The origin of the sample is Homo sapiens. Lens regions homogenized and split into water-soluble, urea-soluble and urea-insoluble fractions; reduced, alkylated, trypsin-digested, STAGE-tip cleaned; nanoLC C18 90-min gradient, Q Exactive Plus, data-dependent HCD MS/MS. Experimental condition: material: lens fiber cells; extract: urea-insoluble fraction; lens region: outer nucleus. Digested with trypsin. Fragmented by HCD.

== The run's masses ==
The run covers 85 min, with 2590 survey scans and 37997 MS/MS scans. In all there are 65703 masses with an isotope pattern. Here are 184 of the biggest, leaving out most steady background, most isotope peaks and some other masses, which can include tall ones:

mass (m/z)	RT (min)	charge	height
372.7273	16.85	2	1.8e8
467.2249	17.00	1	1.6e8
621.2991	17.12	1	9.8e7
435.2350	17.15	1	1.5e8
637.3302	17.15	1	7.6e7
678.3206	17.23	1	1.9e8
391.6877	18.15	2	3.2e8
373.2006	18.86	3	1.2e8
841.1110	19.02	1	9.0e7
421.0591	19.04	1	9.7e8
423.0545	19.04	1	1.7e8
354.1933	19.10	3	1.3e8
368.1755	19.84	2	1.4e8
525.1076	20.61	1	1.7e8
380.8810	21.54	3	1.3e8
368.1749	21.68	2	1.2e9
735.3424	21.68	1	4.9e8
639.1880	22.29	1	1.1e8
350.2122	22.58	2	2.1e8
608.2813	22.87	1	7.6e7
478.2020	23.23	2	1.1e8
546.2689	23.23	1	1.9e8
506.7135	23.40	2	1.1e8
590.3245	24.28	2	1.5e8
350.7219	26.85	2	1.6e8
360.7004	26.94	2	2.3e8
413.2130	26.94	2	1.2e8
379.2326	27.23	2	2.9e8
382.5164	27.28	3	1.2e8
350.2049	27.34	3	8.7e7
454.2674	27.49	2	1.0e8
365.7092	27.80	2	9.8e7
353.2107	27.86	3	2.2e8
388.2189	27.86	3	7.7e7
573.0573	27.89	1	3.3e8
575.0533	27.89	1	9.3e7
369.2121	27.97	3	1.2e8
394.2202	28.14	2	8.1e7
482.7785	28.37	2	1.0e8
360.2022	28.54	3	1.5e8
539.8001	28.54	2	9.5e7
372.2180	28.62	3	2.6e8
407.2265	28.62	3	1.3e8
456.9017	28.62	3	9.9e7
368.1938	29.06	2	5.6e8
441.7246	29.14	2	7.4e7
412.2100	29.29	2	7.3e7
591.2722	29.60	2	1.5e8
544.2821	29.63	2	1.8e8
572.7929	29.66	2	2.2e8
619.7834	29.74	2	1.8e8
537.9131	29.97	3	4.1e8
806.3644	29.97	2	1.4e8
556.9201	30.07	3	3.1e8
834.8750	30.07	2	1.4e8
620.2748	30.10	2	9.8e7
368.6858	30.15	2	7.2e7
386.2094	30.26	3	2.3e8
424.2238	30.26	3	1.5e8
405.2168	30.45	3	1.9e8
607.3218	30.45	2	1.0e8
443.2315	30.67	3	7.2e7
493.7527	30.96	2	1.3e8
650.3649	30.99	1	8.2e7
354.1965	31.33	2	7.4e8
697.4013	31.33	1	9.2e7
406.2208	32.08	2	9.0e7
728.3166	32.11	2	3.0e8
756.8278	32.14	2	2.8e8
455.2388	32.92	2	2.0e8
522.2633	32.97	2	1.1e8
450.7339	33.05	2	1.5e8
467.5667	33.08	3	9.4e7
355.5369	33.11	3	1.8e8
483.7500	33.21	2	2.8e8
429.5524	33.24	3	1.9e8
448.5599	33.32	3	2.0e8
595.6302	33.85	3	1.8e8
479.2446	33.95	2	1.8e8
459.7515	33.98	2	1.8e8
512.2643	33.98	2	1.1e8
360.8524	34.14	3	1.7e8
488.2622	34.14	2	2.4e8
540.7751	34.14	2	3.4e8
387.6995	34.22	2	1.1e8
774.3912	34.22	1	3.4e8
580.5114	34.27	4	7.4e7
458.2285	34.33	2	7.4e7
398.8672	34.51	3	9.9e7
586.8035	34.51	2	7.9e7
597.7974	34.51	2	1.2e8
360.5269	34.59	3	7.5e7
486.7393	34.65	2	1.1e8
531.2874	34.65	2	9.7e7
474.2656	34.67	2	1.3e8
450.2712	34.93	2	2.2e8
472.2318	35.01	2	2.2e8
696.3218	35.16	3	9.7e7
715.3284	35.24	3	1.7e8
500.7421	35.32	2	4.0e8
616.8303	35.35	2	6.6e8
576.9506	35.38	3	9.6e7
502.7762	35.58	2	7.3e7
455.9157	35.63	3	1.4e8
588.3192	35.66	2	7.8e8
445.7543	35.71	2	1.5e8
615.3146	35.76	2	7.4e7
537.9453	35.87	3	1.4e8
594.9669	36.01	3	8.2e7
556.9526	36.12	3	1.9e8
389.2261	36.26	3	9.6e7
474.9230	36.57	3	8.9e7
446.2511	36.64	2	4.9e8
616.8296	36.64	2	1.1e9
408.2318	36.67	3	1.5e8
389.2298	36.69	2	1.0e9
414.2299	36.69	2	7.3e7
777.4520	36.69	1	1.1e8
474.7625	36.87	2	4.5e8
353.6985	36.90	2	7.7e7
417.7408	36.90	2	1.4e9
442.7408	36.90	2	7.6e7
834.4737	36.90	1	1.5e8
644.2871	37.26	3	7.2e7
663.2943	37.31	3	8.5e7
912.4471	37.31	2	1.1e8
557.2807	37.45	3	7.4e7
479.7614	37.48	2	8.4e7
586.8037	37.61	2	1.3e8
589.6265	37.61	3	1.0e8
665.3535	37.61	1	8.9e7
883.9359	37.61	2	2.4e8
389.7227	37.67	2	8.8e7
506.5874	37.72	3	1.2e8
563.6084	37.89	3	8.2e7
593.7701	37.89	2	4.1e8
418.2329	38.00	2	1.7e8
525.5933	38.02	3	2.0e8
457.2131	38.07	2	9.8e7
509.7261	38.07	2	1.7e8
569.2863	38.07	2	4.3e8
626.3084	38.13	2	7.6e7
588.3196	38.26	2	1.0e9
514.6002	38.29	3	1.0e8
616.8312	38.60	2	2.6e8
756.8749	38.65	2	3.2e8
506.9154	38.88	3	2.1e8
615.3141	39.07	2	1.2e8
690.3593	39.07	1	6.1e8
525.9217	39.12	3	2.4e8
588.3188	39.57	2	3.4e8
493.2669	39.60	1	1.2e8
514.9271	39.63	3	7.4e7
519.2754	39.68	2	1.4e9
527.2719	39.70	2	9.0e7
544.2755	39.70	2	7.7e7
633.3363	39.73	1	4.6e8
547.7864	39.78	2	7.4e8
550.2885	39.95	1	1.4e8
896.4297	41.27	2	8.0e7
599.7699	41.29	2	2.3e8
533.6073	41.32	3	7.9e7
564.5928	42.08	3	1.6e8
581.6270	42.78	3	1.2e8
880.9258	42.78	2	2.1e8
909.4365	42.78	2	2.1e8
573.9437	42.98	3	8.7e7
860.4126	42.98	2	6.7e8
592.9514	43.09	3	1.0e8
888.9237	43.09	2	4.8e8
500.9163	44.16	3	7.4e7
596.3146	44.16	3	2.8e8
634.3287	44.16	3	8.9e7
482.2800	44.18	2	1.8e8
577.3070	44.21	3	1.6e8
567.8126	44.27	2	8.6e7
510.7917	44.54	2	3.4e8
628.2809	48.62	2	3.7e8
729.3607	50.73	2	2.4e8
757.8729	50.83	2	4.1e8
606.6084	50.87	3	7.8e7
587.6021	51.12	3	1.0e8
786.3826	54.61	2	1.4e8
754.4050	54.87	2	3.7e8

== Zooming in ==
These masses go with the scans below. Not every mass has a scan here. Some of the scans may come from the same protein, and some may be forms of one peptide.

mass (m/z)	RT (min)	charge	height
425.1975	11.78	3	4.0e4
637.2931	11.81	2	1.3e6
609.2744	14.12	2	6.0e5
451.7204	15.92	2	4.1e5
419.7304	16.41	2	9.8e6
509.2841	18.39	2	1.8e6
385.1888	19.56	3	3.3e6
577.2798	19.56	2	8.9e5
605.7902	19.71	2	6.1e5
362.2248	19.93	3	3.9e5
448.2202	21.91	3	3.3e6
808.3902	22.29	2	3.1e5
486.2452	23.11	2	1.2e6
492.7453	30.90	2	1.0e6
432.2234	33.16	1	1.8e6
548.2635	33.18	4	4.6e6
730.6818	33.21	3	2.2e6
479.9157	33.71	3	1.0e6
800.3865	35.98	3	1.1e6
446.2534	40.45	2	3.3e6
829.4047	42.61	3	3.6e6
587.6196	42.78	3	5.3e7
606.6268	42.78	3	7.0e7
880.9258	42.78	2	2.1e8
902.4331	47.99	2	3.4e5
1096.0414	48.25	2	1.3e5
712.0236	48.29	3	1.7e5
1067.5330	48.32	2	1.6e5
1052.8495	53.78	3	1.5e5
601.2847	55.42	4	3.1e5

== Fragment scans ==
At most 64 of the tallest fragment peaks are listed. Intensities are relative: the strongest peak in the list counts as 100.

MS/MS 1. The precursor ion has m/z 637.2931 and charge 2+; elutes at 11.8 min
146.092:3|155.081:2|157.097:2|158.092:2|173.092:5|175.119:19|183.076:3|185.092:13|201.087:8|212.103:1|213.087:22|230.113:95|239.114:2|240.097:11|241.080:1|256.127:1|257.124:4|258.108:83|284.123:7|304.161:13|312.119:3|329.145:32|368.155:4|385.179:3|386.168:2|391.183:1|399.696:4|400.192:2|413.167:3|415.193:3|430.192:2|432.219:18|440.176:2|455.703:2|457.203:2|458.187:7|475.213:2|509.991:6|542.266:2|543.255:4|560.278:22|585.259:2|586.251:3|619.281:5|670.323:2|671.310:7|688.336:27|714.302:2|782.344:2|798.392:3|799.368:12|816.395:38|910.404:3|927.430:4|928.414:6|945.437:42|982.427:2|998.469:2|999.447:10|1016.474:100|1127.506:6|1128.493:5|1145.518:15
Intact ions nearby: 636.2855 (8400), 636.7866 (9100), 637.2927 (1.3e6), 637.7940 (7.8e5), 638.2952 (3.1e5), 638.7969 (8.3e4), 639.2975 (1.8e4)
Match: (cam)-AEAEQQQQER, probability 75%; or anything else, probability 25%
From: Phakinin (BFSP2, Q13515), if the peptide is right
Annotated peaks: 1016.474 is y8, 230.113 is a2, 258.108 is b2, 945.437 is y7, 816.395 is y6, 329.145 is b3, 688.336 is y5, 560.278 is y4, 175.119 is y1, 432.219 is y3, 1145.518 is y9, 304.161 is y2, 799.368 is y6-NH3, 240.097 is b2-H2O, 999.447 is y8-NH3, 201.087 is int. EA, 671.310 is y5-NH3, 458.187 is b4, 928.414 is y7-NH3, 1127.506 is y9-H2O, 1128.493 is y9-NH3, 173.092 is int. EA-CO, 927.430 is y7-H2O, 543.255 is y4-NH3, 257.124 is int. QQ, 368.155 is int. EQQ-H2O, 399.696 is y6-H2O^2, 586.251 is b5, 385.179 is int. QQQ, 183.076 is int. EA-H2O, 415.193 is y3-NH3, 998.469 is y8-H2O, 670.323 is y5-H2O, 542.266 is y4-H2O, 440.176 is b4-H2O, 430.192 is a4, 714.302 is b6, 158.092 is y1-NH3, 457.203 is int. AEQQ, 386.168 is int. EQQ

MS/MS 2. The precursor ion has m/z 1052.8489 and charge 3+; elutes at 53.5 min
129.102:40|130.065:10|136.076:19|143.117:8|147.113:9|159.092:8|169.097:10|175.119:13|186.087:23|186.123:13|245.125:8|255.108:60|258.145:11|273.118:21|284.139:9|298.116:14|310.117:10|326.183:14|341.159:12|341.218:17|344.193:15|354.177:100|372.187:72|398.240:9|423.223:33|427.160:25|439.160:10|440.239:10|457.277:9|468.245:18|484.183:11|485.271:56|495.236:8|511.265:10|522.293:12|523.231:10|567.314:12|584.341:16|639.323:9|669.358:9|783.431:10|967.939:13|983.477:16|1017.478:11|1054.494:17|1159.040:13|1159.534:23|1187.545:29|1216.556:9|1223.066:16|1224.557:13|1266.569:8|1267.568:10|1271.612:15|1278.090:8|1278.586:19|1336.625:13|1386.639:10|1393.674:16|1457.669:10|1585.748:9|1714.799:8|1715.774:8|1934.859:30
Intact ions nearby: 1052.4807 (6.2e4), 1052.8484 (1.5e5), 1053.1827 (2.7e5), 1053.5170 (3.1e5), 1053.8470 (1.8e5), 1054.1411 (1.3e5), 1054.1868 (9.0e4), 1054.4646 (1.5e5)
Match: not identified

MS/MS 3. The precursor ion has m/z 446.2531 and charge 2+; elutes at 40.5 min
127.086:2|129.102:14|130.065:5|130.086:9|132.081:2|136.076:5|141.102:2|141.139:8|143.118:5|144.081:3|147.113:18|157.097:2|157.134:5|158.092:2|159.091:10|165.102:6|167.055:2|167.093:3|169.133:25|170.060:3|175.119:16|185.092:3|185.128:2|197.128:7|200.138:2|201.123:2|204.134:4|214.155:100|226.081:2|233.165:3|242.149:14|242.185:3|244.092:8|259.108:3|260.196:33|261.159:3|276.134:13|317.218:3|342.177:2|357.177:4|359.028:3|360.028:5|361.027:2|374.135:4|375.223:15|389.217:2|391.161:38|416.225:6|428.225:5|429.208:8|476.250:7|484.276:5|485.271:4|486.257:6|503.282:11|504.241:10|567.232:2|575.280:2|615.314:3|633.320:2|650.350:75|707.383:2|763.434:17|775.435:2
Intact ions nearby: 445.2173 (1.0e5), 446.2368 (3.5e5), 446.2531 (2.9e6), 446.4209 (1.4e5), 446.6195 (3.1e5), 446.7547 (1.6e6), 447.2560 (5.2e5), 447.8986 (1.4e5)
Match: (cam)-ALFQDIK, probability 85%; or anything else, probability 15%
From: Ferritin light chain (FTL, P02792)
Annotated peaks: 214.155 is a2, 650.350 is y5, 391.161 is int. FQD, 260.196 is y2, 147.113 is y1, 763.434 is y6, 375.223 is y3, 129.102 is y1-H2O, 242.149 is b2, 276.134 is int. FQ, 503.282 is y4, 504.241 is int. LFQD, 130.086 is y1-NH3, 244.092 is int. QD, 486.257 is y4-NH3, 485.271 is y4-H2O, 357.177 is int. QDI, 261.159 is int. LF, 233.165 is int. LF-CO, 242.185 is y2-H2O, 389.217 is b3, 633.320 is y5-NH3

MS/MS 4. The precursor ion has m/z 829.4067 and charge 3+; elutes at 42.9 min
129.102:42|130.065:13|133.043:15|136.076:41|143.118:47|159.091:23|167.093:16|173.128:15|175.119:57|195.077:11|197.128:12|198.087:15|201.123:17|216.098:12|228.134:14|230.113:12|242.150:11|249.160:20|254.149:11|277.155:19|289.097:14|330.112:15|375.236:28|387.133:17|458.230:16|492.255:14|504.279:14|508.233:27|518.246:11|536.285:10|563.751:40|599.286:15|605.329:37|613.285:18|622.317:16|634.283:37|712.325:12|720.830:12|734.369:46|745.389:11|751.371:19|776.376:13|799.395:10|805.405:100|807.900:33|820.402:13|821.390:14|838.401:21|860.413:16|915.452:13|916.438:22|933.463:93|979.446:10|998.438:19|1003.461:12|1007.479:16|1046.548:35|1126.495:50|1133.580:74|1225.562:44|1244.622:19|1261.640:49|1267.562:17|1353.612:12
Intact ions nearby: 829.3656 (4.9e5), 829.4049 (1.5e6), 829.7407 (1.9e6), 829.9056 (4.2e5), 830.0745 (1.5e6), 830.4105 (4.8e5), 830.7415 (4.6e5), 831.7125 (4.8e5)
Match: VELH(cam)NTSC(cam)QVQSLQAETESLR, probability 45%; or VE(cam)LHNTSC(cam)QVQSLQAETESLR, probability 15%; or (cam)-VELHNTSC(cam)QVQSLQAETESLR, probability 10%; or anything else, probability 30%
Same sequence; the site is what is uncertain.
From: Phakinin (BFSP2, Q13515), if the peptide is right
Annotated peaks (top candidate): 805.405 is y7, 933.463 is y8, 1133.580 is y10, 175.119 is y1, 1126.495 is b9, 1261.640 is y11, 734.369 is y6, 1225.562 is b10, 563.751 is b9^2, 605.329 is y5, 1046.548 is y9, 375.236 is y3, 916.438 is y8-NH3, 838.401 is b7, 751.371 is b6, 998.438 is b8, 1244.622 is y11-NH3, 613.285 is b10^2, 201.123 is a2, 622.317 is y11-H2O^2, 458.230 is y8-H2O^2, 133.043 is imm C(cam), 198.087 is int. NT-H2O, 228.134 is int. QV, 289.097 is int. C(cam)Q, 504.279 is y4, 820.402 is b7-H2O, 915.452 is y8-H2O, 1353.612 is b11, 216.098 is int. NT, 720.830 is b12^2, 242.150 is int. LQ, 536.285 is b4

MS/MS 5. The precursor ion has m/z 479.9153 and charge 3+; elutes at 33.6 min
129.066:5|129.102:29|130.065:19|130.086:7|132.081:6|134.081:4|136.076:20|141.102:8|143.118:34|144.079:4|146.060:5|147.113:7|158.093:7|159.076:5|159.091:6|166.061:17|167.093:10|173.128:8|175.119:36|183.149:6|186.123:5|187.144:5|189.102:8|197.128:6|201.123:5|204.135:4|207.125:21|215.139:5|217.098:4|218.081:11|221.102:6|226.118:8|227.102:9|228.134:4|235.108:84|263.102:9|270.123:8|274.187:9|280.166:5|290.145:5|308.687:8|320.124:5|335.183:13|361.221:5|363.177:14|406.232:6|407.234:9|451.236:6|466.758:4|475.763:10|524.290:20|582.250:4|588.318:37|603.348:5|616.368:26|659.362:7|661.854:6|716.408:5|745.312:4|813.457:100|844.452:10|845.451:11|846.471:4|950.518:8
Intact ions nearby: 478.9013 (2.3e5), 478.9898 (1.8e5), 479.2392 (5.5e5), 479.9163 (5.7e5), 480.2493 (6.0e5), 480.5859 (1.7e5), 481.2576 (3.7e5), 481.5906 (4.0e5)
Match: DFGAPHPQVQSVR, probability 99%
From: Beta-crystallin B2 (CRYBB2, P43320)
Annotated peaks: 813.457 is y7, 235.108 is a2, 588.318 is y11^2, 175.119 is y1, 524.290 is y9^2, 363.177 is int. HPQ, 475.763 is y8^2, 263.102 is b2, 274.187 is y2, 407.234 is y7^2, 226.118 is int. PQ, 950.518 is y8, 158.093 is y1-NH3, 661.854 is y12^2, 129.066 is int. GA, 716.408 is y6, 320.124 is b3, 361.221 is y3, 228.134 is int. QV, 466.758 is y8-H2O^2

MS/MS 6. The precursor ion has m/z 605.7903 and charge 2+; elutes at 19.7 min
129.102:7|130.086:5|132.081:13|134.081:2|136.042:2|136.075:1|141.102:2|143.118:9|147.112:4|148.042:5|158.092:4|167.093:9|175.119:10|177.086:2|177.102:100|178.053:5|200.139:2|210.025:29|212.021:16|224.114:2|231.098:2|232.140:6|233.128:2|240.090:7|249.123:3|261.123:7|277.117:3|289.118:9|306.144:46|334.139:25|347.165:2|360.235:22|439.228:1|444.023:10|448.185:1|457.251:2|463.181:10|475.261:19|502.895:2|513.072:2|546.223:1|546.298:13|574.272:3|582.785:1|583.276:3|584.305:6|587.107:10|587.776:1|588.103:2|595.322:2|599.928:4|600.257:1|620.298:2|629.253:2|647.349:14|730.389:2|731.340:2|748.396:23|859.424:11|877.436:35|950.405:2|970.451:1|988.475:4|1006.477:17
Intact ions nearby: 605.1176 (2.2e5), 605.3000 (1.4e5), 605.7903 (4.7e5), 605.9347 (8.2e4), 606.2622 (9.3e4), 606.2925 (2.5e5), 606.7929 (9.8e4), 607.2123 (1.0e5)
Match: (cam)-FEETTADGRK, probability 75%; or anything else, probability 25%
From: Fatty acid-binding protein 5 (FABP5, Q01469), if the peptide is right
Annotated peaks: 177.102 is a1, 306.144 is a2, 877.436 is y8, 334.139 is b2, 748.396 is y7, 360.235 is y3, 475.261 is y4, 1006.477 is y9, 647.349 is y6, 546.298 is y5, 859.424 is y8-H2O, 463.181 is b3, 129.102 is y1-H2O, 130.086 is y1-NH3, 147.112 is y1, 988.475 is y9-H2O, 730.389 is y7-H2O, 457.251 is y4-H2O, 231.098 is int. ET, 546.223 is b4-H2O

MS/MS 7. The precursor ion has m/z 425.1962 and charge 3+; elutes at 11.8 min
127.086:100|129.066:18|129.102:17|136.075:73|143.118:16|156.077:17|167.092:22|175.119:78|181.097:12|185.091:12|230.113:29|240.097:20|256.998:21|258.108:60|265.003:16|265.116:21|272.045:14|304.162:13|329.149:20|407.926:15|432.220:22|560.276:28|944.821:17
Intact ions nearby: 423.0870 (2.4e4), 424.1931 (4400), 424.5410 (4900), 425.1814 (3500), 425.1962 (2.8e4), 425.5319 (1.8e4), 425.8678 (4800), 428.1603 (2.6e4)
Match: (cam)-AEAEQQQQER, probability 70%; or AE(cam)AEQQQQER, probability 15%; or anything else, probability 15%
Same sequence; the site is what is uncertain.
From: Phakinin (BFSP2, Q13515)
Annotated peaks (top candidate): 175.119 is y1, 258.108 is b2, 230.113 is a2, 560.276 is y4, 432.220 is y3, 329.149 is b3, 240.097 is b2-H2O, 129.066 is b1, 304.162 is y2

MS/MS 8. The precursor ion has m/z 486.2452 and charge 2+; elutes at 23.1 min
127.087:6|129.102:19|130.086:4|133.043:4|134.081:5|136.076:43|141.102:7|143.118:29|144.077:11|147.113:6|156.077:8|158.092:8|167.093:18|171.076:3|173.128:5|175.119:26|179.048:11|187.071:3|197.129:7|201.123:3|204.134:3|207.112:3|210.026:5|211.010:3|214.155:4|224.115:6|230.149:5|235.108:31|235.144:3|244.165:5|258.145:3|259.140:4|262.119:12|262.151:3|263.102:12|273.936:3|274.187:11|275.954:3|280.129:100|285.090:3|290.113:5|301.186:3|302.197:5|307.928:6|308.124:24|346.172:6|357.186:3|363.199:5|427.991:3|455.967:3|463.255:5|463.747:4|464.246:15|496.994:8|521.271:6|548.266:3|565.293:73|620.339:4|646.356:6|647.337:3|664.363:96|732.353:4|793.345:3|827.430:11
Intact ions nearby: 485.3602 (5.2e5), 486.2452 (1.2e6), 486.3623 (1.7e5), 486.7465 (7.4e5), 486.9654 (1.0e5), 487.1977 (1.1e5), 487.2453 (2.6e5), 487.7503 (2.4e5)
Match: (cam)-SYVTTSTR, probability 85%; or anything else, probability 15%
From: Vimentin (VIM, P08670)
Annotated peaks: 280.129 is a2, 664.363 is y6, 565.293 is y5, 136.076 is imm Y, 175.119 is y1, 308.124 is b2, 464.246 is y4, 827.430 is y7, 158.092 is y1-NH3, 224.115 is y4-NH3^2, 646.356 is y6-H2O, 346.172 is y3-NH3, 363.199 is y3, 173.128 is int. VT-CO, 290.113 is b2-H2O, 259.140 is y2-NH3, 201.123 is int. VT, 647.337 is y6-NH3, 548.266 is y5-NH3

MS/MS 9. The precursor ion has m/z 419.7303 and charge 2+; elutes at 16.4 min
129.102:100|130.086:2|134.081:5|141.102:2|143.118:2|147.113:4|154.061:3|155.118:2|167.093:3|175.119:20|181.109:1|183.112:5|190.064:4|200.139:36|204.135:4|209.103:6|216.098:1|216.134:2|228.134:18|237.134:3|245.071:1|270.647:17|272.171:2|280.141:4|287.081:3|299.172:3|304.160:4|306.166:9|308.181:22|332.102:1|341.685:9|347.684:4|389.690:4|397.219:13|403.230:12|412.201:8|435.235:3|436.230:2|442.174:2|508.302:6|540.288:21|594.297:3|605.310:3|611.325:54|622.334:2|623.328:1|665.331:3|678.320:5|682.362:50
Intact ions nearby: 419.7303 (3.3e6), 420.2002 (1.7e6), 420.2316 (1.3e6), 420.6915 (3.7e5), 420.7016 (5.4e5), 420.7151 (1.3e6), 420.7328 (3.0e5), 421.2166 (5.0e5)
Match: (cam)-LGAHLDR, probability 35%; or anything else, probability 65%
From: Transmembrane protein 74 (TMEM74, Q96NL1) (or a close relative), if the peptide is right
Annotated peaks: 611.325 is y5, 200.139 is a2, 540.288 is y4, 175.119 is y1, 228.134 is b2, 270.647 is y4^2, 403.230 is y3, 306.166 is y5^2, 299.172 is b3, 594.297 is y5-NH3, 436.230 is b4, 143.118 is a1

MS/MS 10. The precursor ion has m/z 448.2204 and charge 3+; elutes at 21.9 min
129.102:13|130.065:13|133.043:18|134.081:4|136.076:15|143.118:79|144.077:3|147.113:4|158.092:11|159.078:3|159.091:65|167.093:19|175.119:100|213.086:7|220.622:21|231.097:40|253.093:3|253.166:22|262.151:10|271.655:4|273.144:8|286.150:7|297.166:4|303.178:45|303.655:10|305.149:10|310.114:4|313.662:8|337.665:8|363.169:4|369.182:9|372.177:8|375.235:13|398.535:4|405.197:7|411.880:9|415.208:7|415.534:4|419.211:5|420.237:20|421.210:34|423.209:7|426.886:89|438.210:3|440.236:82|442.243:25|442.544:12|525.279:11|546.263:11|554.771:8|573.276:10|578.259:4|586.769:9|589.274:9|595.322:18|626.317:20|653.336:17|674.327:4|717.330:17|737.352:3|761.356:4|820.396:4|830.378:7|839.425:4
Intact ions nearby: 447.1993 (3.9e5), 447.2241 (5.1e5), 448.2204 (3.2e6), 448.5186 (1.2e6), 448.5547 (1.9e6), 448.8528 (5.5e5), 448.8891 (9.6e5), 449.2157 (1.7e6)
Match: (cam)-IRDM(ox)QWHQR, probability 70%; or IRD(cam)M(ox)QWHQR, probability 20%; or anything else, probability 10%
Same sequence; the site is what is uncertain.
From: Beta-crystallin B2 (CRYBB2, P43320)
Annotated peaks (top candidate): 175.119 is y1, 426.886 is p-CH4SO^3, 440.236 is y3, 143.118 is a1, 159.091 is imm W, 303.178 is y2, 442.243 is b3, 220.622 is y3^2, 626.317 is y4, 717.330 is b5, 653.336 is b5-CH4SO, 442.544 is p-NH3^3, 525.279 is b4-CH4SO, 158.092 is y1-NH3, 305.149 is y4-NH3^2, 369.182 is y5-NH3^2, 586.769 is y8^2, 589.274 is b4, 313.662 is y4^2, 554.771 is y8-CH4SO^2, 423.209 is y3-NH3, 286.150 is y2-NH3, 578.259 is y8-NH3^2, 737.352 is y5-NH3

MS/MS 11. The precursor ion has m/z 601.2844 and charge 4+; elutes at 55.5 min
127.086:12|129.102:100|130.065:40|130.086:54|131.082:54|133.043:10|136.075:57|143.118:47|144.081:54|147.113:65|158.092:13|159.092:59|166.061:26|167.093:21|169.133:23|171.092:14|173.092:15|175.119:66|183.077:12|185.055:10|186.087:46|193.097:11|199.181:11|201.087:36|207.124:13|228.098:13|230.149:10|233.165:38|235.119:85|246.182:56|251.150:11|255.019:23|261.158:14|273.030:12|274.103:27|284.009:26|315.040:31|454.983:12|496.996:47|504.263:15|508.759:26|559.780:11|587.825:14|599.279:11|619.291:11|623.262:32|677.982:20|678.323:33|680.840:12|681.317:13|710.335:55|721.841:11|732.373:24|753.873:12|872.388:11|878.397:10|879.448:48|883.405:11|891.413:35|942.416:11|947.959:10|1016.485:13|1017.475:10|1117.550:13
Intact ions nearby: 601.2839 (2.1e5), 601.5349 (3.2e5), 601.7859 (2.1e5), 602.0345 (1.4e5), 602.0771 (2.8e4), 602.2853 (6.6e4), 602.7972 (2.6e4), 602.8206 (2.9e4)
Match: (cam)-TDPHLC(cam)DFLETHFLDEEVK, probability 60%; or TD(cam)PHLC(cam)DFLETHFLDEEVK, probability 10%; or anything else, probability 30%
Same sequence; the site is what is uncertain.
From: Ferritin light chain (FTL, P02792), if the peptide is right
Annotated peaks (top candidate): 129.102 is y1-H2O, 147.113 is y1, 246.182 is y2, 710.335 is y17^3, 130.086 is y1-NH3, 131.082 is a1, 879.448 is y7, 891.413 is y14^2, 623.262 is int. PHLC(cam)D, 274.103 is b2, 508.759 is y8^2, 732.373 is y6, 677.982 is y16^3, 504.263 is y4, 1016.485 is y8, 1117.550 is y9, 753.873 is y12^2, 883.405 is b14-H2O^2, 619.291 is y5, 947.959 is y15^2, 133.043 is imm C(cam)

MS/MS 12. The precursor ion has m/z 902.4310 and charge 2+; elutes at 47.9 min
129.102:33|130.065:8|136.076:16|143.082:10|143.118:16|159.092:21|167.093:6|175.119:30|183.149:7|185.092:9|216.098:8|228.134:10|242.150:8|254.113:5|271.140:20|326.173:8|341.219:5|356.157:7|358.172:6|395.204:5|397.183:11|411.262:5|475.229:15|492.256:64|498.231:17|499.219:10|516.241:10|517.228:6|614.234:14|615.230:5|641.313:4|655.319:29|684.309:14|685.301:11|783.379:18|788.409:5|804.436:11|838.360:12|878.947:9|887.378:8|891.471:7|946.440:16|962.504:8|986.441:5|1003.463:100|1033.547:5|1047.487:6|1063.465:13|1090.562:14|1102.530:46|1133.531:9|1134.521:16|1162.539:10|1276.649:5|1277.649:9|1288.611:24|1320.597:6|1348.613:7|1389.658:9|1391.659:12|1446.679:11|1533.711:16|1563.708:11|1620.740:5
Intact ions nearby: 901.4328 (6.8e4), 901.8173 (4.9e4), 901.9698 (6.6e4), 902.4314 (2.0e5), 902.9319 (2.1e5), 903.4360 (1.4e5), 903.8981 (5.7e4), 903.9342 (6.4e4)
Match: (carb)-VQSGTWVGYQYPGYR, probability 85%; or anything else, probability 15%
From: Beta-crystallin B2 (CRYBB2, P43320)
Annotated peaks: 1003.463 is y8, 492.256 is y4, 1102.530 is y9, 175.119 is y1, 655.319 is y5, 1288.611 is y10, 159.092 is imm W, 271.140 is b2, 783.379 is y6, 498.231 is b5-H2O, 1533.711 is y13, 946.440 is y7, 136.076 is imm Y, 475.229 is y4-NH3, 684.309 is b6-H2O, 397.183 is b4-H2O, 1446.679 is y12, 516.241 is b5, 499.219 is b5-NH3, 143.082 is b1, 1389.658 is y11, 216.098 is int. QS, 358.172 is b3, 254.113 is b2-NH3, 395.204 is y3, 986.441 is y8-NH3

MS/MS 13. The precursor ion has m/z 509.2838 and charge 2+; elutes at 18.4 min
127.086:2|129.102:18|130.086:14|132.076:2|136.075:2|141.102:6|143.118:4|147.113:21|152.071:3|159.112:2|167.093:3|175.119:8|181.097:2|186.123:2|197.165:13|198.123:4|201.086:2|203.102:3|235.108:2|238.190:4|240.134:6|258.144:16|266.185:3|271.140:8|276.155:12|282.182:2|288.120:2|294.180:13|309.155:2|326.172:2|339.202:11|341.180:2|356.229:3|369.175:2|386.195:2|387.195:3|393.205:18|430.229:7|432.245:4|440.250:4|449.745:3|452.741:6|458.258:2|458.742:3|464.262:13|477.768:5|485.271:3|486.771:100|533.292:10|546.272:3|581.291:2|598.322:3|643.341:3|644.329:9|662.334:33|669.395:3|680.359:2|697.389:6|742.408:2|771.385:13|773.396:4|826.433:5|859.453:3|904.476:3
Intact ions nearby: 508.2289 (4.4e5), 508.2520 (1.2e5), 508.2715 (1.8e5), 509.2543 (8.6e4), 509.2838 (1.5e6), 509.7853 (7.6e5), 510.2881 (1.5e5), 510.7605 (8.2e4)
Match: NLKETGVEK, probability 95%
From: Beta-crystallin B2 (CRYBB2, P43320)
Annotated peaks: 662.334 is y6, 147.113 is y1, 129.102 is y1-H2O, 258.144 is y2-H2O, 130.086 is y1-NH3, 276.155 is y2, 339.202 is b3-NH3, 533.292 is y5, 644.329 is y6-H2O, 773.396 is y7-NH3, 432.245 is y4, 356.229 is b3, 485.271 is b4, 643.341 is b6, 288.120 is int. ETG, 742.408 is b7

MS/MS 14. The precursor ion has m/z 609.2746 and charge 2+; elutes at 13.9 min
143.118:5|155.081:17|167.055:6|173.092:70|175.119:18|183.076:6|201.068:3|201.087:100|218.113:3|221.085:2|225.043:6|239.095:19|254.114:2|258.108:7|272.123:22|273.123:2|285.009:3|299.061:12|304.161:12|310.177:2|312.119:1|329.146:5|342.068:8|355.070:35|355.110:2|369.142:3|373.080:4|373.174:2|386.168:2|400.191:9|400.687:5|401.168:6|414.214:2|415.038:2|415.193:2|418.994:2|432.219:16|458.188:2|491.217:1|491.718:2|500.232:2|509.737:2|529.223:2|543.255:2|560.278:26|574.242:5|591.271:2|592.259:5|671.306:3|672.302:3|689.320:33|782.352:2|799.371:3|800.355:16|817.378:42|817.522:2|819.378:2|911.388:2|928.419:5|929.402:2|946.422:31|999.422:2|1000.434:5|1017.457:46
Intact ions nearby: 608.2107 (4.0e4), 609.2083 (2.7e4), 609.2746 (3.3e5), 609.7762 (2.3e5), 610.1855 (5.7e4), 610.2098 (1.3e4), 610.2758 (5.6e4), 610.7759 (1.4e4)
Match: AEAEQQ(deam)QQER, probability 98%
From: Phakinin (BFSP2, Q13515)
Annotated peaks: 201.087 is b2, 173.092 is a2, 1017.457 is y8, 817.378 is y6, 689.320 is y5, 946.422 is y7, 560.278 is y4, 272.123 is b3, 175.119 is y1, 432.219 is y3, 800.355 is y6-NH3, 304.161 is y2, 400.191 is y6-H2O^2, 258.108 is int. EQ, 183.076 is b2-H2O, 401.168 is b4, 928.419 is y7-H2O, 329.146 is int. AEQ, 1000.434 is y8-NH3, 671.306 is y5-H2O, 799.371 is y6-H2O, 543.255 is y4-NH3, 386.168 is int. QQ(deam)Q, 458.188 is int. EAEQ, 415.193 is y3-NH3, 929.402 is y7-NH3, 500.232 is y8-H2O^2, 254.114 is b3-H2O, 414.214 is y3-H2O, 529.223 is b5, 373.174 is a4

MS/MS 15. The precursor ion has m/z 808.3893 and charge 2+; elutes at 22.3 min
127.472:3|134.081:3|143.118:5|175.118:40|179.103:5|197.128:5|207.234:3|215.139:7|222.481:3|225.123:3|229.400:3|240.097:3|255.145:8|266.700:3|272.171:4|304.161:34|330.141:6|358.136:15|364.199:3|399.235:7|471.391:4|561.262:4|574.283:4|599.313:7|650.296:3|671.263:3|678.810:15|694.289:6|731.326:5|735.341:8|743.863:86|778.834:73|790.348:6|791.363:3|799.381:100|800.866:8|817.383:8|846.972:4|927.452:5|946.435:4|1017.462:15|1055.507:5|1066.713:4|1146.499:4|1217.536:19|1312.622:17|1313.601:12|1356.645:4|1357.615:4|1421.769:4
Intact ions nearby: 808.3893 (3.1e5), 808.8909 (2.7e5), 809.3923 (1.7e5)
Against scan 14, this peptide measures about 398.23 Da heavier. The peaks in common include scan 14's y1, y2, y6 and y8. Moved by the same mass: scan 14's b2 to 599.313 (b5 here), b5 to 927.452 (b8 here).
Match: EIRAEAEQQQQ(deam)ER, probability 85%; or EIRAEAEQQQ(deam)QER, probability 15%
Same sequence; the site is what is uncertain.
From: Phakinin (BFSP2, Q13515)
Annotated peaks (top candidate): 743.863 is y12^2, 175.118 is y1, 304.161 is y2, 1217.536 is y10, 1312.622 is b11, 678.810 is y11-NH3^2, 1017.462 is y8, 817.383 is y6, 215.139 is a2, 399.235 is b3, 599.313 is b5, 1055.507 is b9, 927.452 is b8, 1146.499 is y9, 561.262 is y4, 225.123 is b2-H2O

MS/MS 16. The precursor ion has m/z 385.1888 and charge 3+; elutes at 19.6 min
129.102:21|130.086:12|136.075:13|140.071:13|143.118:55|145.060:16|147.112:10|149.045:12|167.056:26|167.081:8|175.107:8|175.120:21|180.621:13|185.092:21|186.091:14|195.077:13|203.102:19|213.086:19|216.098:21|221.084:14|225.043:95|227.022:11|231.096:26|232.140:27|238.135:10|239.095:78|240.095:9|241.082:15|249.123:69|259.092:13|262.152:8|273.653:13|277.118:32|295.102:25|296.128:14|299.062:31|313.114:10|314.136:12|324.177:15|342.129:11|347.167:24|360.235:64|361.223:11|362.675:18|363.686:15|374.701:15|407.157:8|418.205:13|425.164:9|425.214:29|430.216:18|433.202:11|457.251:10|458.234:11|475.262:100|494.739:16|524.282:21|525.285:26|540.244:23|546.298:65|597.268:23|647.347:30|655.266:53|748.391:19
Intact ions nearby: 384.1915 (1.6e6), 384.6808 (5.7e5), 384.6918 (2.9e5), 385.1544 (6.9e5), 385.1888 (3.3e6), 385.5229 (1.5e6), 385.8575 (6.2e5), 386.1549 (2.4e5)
Match: FEETTADGRK, probability 99%
From: Fatty acid-binding protein 5 (FABP5, Q01469)
Annotated peaks: 475.262 is y4, 249.123 is a2, 546.298 is y5, 360.235 is y3, 277.118 is b2, 647.347 is y6, 129.102 is y1-H2O, 748.391 is y7, 430.216 is y8-H2O^2, 494.739 is y9-H2O^2, 374.701 is y7^2, 324.177 is y6^2, 180.621 is y3^2, 273.653 is y5^2, 130.086 is y1-NH3, 458.234 is y4-NH3, 457.251 is y4-H2O, 238.135 is y4^2, 147.112 is y1

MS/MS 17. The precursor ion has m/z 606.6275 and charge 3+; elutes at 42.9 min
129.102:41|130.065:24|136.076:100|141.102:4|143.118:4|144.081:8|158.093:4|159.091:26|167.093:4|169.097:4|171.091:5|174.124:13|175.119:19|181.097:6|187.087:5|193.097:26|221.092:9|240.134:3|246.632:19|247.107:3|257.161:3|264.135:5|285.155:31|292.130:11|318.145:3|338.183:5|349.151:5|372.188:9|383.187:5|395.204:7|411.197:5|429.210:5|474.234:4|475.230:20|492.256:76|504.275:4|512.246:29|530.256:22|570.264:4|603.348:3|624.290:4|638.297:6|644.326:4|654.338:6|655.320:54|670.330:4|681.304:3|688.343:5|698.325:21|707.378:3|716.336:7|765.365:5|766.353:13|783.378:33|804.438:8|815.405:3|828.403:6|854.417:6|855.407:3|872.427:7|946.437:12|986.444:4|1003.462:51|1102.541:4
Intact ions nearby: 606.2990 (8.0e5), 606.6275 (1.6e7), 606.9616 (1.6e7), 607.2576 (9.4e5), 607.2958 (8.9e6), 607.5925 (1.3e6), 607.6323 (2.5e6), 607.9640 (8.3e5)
Compared with scan 12, the neutral mass is about 14.01 Da heavier. Recurring here: that scan's y1, y3, y4, y5, y6, y7, y8 and y9. Shifted by that mass: scan 12's b2 to 285.155, b3 to 372.188, b5 to 530.256.
Match: (cam)-VQSGTWVGYQYPGYR, probability 75%; or anything else, probability 25%
From: Beta-crystallin B2 (CRYBB2, P43320), if the peptide is right
Annotated peaks: 136.076 is imm Y, 492.256 is y4, 655.320 is y5, 1003.462 is y8, 129.102 is a1, 783.378 is y6, 285.155 is b2, 512.246 is b5-H2O, 159.091 is imm W, 193.097 is int. GY-CO, 530.256 is b5, 698.325 is b6-H2O, 475.230 is y4-NH3, 175.119 is y1, 246.632 is y4^2, 766.353 is y6-NH3, 946.437 is y7, 292.130 is int. YQ, 221.092 is int. GY, 372.188 is b3, 395.204 is y3, 716.336 is b6, 872.427 is b8, 854.417 is b8-H2O, 638.297 is y5-NH3, 429.210 is b4, 338.183 is y2, 411.197 is b4-H2O, 349.151 is int. GYQ, 688.343 is a6, 264.135 is int. YQ-CO, 1102.541 is y9, 986.444 is y8-NH3, 158.093 is y1-NH3, 257.161 is a2, 815.405 is b7, 318.145 is int. YPG, 855.407 is b8-NH3

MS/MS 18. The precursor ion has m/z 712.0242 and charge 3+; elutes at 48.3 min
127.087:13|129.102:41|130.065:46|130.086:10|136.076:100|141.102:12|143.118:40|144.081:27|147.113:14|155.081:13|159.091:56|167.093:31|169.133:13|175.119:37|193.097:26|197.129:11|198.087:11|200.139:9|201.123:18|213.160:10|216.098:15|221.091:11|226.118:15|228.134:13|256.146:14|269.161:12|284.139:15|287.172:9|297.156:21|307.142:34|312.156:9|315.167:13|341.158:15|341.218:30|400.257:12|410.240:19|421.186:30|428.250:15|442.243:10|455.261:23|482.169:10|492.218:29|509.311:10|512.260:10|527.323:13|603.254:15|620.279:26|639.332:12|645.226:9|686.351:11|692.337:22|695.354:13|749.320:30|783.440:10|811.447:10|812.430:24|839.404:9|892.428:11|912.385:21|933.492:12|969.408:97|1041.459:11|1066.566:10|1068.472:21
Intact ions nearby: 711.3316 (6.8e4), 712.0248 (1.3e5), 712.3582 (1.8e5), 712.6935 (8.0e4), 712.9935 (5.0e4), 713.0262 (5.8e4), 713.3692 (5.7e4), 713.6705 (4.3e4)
Match: AGSVLVQAGPWVGYEQANC(cam)K, probability 99%
From: Beta-crystallin B2 (CRYBB2, P43320)
Annotated peaks: 136.076 is imm Y, 969.408 is y8, 159.091 is imm W, 129.102 is y1-H2O, 307.142 is y2, 341.218 is int. LVQ, 421.186 is y3, 749.320 is y6, 492.218 is y4, 193.097 is int. GY-CO, 620.279 is y5, 1068.472 is y9, 297.156 is b4-H2O, 912.385 is y7, 410.240 is b5-H2O, 603.254 is y5-NH3, 216.098 is b3, 428.250 is b5, 284.139 is int. PW, 226.118 is int. AGP, 341.158 is int. GPW, 147.113 is y1, 256.146 is int. PW-CO, 315.167 is b4, 155.081 is int. GP, 228.134 is int. VQ, 127.087 is int. GP-CO, 527.323 is b6, 400.257 is a5, 198.087 is b3-H2O, 221.091 is int. GY, 213.160 is int. VL, 509.311 is b6-H2O, 130.086 is y1-NH3, 1066.566 is b11, 783.440 is b9, 287.172 is a4, 200.139 is int. VQ-CO

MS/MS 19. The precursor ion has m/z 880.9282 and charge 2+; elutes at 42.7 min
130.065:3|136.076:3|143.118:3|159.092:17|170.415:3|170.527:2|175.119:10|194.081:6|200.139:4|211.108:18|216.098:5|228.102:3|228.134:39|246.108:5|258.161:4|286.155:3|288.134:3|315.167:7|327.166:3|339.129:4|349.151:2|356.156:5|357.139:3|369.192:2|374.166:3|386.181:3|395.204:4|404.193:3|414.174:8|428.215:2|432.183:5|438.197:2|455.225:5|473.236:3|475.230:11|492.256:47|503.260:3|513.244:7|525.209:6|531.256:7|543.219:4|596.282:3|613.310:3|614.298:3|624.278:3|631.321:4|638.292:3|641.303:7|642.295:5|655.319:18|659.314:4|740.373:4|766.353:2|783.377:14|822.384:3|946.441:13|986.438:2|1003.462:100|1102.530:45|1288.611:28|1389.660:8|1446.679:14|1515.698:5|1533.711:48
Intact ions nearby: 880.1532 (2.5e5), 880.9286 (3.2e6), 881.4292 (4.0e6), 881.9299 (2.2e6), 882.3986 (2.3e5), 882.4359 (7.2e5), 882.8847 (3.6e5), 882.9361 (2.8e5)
Relative to scan 12, the neutral mass is about 43.01 Da lighter. Shared peaks include that scan's y6, y7, y8, y9, y10, y11, y12 and y13. Shifted by that mass: scan 12's b2 to 228.134, b3 to 315.167, b5 to 473.236.
Match: VQSGTWVGYQYPGYR, probability 99%
From: Beta-crystallin B2 (CRYBB2, P43320)
Annotated peaks: 1003.462 is y8, 1533.711 is y13, 492.256 is y4, 1102.530 is y9, 228.134 is b2, 1288.611 is y10, 211.108 is b2-NH3, 655.319 is y5, 159.092 is imm W, 1446.679 is y12, 783.377 is y6, 946.441 is y7, 475.230 is y4-NH3, 175.119 is y1, 1389.660 is y11, 641.303 is b6-H2O, 315.167 is b3, 246.108 is int. SGT, 455.225 is b5-H2O, 216.098 is int. QS, 1515.698 is y13-H2O, 659.314 is b6, 258.161 is int. WV-CO, 395.204 is y3, 200.139 is a2, 631.321 is a6, 740.373 is b7-H2O, 286.155 is int. WV, 288.134 is int. TW, 136.076 is imm Y, 374.166 is int. QSGT, 822.384 is y14-H2O^2, 473.236 is b5, 638.292 is y5-NH3, 986.438 is y8-NH3, 766.353 is y6-NH3, 349.151 is int. GYQ

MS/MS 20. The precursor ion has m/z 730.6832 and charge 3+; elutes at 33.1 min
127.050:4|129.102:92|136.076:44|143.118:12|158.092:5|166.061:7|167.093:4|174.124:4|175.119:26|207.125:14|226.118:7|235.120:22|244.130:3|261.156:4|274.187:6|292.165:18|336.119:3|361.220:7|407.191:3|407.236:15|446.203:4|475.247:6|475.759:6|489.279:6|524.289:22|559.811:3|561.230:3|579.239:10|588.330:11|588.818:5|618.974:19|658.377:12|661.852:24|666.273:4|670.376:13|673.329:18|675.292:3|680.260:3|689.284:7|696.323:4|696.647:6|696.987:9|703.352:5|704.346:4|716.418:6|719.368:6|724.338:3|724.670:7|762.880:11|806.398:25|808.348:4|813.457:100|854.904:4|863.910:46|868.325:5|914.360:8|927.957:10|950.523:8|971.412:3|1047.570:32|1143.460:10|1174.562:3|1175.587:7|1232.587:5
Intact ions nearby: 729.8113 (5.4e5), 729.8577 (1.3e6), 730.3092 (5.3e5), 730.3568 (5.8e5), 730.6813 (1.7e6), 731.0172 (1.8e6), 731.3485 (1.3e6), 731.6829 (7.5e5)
Relative to scan 5, the neutral mass is about 752.30 Da heavier. Shared peaks include scan 5's y2, y3, y7, y7^2, y8, y8^2, y9^2 and y12^2.
Match: GDYKDSSDFGAPHPQVQSVR, probability 99%
From: Beta-crystallin B2 (CRYBB2, P43320)
Annotated peaks: 813.457 is y7, 863.910 is y16^2, 136.076 is imm Y, 1047.570 is y9, 175.119 is y1, 806.398 is y15^2, 661.852 is y12^2, 524.289 is y9^2, 235.120 is int. PH, 618.974 is y17^3, 673.329 is y18^3, 292.165 is int. YK, 407.236 is y7^2, 207.125 is int. PH-CO, 762.880 is y14^2, 1143.460 is b11, 579.239 is b5, 927.957 is y17^2, 950.523 is y8, 689.284 is b13^2, 226.118 is int. PQ, 724.670 is p-H2O^3, 361.220 is y3, 274.187 is y2, 475.759 is y8^2, 719.368 is y13^2, 489.279 is y4, 868.325 is b8, 158.092 is y1-NH3, 854.904 is y16-H2O^2, 446.203 is b4-H2O, 666.273 is b6, 559.811 is y10^2, 407.191 is int. DYK, 336.119 is b3, 561.230 is b5-H2O, 244.130 is int. KD

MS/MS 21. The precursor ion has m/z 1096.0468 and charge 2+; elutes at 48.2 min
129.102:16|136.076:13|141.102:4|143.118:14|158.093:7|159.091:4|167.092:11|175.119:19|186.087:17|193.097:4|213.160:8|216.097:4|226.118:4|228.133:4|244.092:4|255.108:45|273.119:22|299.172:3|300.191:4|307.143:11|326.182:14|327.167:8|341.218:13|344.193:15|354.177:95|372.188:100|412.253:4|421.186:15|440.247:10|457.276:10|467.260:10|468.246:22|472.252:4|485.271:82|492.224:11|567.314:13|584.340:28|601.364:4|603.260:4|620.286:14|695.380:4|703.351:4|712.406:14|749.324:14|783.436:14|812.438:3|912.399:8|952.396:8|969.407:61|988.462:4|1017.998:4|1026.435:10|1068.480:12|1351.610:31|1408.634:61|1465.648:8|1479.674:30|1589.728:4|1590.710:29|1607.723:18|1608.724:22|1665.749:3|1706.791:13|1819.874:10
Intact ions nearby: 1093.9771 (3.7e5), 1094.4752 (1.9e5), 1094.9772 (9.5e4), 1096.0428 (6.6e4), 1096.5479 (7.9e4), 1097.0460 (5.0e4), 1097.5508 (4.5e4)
Compared with scan 18, this peptide measures about 57.03 Da heavier. Shared peaks include scan 18's y2, y3, y4, y5, y6, y8 and y9. Moved by the same mass: scan 18's b3 to 273.119, b4 to 372.188, b5 to 485.271, b6 to 584.340.
Match: (cam)-AGSVLVQAGPWVGYEQANC(cam)K, probability 55%; or anything else, probability 45%
From: Beta-crystallin B2 (CRYBB2, P43320), if the peptide is right
Annotated peaks: 372.188 is b4, 354.177 is b4-H2O, 485.271 is b5, 1408.634 is y12, 969.407 is y8, 255.108 is b3-H2O, 1351.610 is y11, 1479.674 is y13, 1590.710 is y14-NH3, 584.340 is b6, 273.119 is b3, 1608.724 is y14+i, 1607.723 is y14, 186.087 is b2, 129.102 is y1-H2O, 421.186 is y3, 344.193 is a4, 749.324 is y6, 620.286 is y5, 783.436 is b8, 712.406 is b7, 341.218 is int. LVQ, 136.076 is imm Y, 1706.791 is y15, 1068.480 is y9, 307.143 is y2, 492.224 is y4, 457.276 is a5, 1819.874 is y16, 467.260 is b5-H2O, 213.160 is int. VL, 158.093 is a2, 300.191 is int. SVL, 603.260 is y5-NH3, 226.118 is int. AGP, 412.253 is int. LVQA, 228.133 is int. VQ, 159.091 is imm W, 1589.728 is y14-H2O, 299.172 is int. VQA

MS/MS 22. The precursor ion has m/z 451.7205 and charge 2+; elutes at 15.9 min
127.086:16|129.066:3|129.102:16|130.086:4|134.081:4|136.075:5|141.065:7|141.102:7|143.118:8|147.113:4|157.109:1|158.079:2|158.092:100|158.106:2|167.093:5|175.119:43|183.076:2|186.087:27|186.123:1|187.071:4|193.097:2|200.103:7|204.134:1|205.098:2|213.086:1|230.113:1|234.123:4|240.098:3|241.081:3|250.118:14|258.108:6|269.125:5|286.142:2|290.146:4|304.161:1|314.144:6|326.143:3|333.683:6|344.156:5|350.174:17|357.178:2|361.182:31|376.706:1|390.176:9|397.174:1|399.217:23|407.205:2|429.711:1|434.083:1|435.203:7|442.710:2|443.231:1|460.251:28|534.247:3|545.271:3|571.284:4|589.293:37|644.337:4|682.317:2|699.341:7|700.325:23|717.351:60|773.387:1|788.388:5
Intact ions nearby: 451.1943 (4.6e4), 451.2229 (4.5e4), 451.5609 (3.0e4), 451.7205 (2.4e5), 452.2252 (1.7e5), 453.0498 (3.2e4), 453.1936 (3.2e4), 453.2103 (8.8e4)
Match: (cam)-GAQEVGER, probability 90%
From: Plectin (PLEC, Q15149)
Annotated peaks: 158.092 is a2, 717.351 is y6, 175.119 is y1, 589.293 is y5, 361.182 is y3, 460.251 is y4, 186.087 is b2, 700.325 is y6-NH3, 350.174 is y6-H2O^2, 699.341 is y6-H2O, 200.103 is int. AQ, 258.108 is int. QE, 314.144 is b3, 344.156 is y3-NH3, 788.388 is y7, 571.284 is y5-H2O, 187.071 is int. GE, 240.098 is int. QE-H2O, 442.710 is p-H2O^2, 286.142 is y5-H2O^2, 357.178 is int. QEV, 304.161 is y2, 157.109 is y1-H2O, 230.113 is int. QE-CO

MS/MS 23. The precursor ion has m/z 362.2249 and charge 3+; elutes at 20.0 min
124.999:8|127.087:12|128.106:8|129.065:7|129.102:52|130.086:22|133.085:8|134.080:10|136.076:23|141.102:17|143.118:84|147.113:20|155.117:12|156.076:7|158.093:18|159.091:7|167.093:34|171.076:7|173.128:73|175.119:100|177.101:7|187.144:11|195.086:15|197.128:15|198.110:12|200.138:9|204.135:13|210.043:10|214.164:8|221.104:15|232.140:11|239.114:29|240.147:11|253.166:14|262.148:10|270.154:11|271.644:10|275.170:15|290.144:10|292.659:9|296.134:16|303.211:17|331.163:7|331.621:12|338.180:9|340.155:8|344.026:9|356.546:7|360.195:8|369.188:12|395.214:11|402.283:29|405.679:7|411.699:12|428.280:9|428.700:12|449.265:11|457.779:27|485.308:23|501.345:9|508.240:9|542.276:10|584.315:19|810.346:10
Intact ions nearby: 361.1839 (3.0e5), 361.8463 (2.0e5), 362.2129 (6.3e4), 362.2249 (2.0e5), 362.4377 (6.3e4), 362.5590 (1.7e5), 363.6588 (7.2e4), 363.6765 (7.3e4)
Match: (cam)-LREQVVKR, probability 50%; or LRE(cam)QVVKR, probability 30%; or anything else, probability 20%
Same sequence; the site is what is uncertain.
From: Aldo-keto reductase family 1 member B1 (AKR1B1, P15121), if the peptide is right
Annotated peaks (top candidate): 175.119 is y1, 143.118 is a1, 402.283 is y3, 457.779 is y7^2, 584.315 is b4, 158.093 is y1-NH3, 303.211 is y2, 449.265 is y7-NH3^2, 292.659 is b4^2, 501.345 is y4, 356.546 is p-NH3^3

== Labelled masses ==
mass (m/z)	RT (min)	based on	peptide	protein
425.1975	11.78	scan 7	(cam)-AEAEQQQQER (site uncertain)	BFSP2
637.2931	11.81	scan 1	(cam)-AEAEQQQQER (uncertain)	BFSP2, if the peptide is right
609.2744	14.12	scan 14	AEAEQQ(deam)QQER	BFSP2
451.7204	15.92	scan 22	(cam)-GAQEVGER	PLEC
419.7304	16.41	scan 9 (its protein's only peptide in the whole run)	(cam)-LGAHLDR (only a guess)	TMEM74 (or a close relative), if the peptide is right (rests on one peptide)
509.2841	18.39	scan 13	NLKETGVEK	CRYBB2
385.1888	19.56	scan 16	FEETTADGRK	FABP5
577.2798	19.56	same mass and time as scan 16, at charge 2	FEETTADGRK	FABP5
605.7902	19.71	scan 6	(cam)-FEETTADGRK (uncertain)	FABP5, if the peptide is right
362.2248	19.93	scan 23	(cam)-LREQVVKR (only a guess)	AKR1B1, if the peptide is right
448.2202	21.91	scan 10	(cam)-IRDM(ox)QWHQR (site uncertain)	CRYBB2
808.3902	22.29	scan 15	EIRAEAEQQQQ(deam)ER (site uncertain)	BFSP2
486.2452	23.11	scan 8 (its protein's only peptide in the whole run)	(cam)-SYVTTSTR	VIM (rests on one peptide)
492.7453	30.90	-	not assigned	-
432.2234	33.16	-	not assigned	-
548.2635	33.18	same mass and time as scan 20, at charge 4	GDYKDSSDFGAPHPQVQSVR	CRYBB2
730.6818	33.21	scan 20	GDYKDSSDFGAPHPQVQSVR	CRYBB2
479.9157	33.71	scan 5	DFGAPHPQVQSVR	CRYBB2
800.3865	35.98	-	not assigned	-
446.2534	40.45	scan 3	(cam)-ALFQDIK	FTL
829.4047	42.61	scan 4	VELH(cam)NTSC(cam)QVQSLQAETESLR (only a guess)	BFSP2, if the peptide is right
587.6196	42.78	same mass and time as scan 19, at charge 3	VQSGTWVGYQYPGYR	CRYBB2
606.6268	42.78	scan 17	(cam)-VQSGTWVGYQYPGYR (uncertain)	CRYBB2, if the peptide is right
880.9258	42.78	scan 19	VQSGTWVGYQYPGYR	CRYBB2
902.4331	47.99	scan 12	(carb)-VQSGTWVGYQYPGYR	CRYBB2
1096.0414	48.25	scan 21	(cam)-AGSVLVQAGPWVGYEQANC(cam)K (uncertain)	CRYBB2, if the peptide is right
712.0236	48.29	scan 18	AGSVLVQAGPWVGYEQANC(cam)K	CRYBB2
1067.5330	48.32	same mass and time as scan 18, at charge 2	AGSVLVQAGPWVGYEQANC(cam)K	CRYBB2
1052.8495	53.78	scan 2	not assigned	-
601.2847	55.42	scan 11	(cam)-TDPHLC(cam)DFLETHFLDEEVK (uncertain)	FTL, if the peptide is right

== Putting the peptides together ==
- Scans 5, 10, 12, 13, 18, 19 and 20: 6 peptides of Beta-crystallin B2 (CRYBB2, P43320). These scans cover residues 40-68, 146-160, 169-188 and 190-198 of its 205 residues. Scans 17 and 21 may belong here too.
- Scans 7, 14 and 15: 2 peptides of Phakinin (BFSP2, Q13515). These scans cover residues 376-388 of its 415 residues. Scans 1 and 4 may belong here too.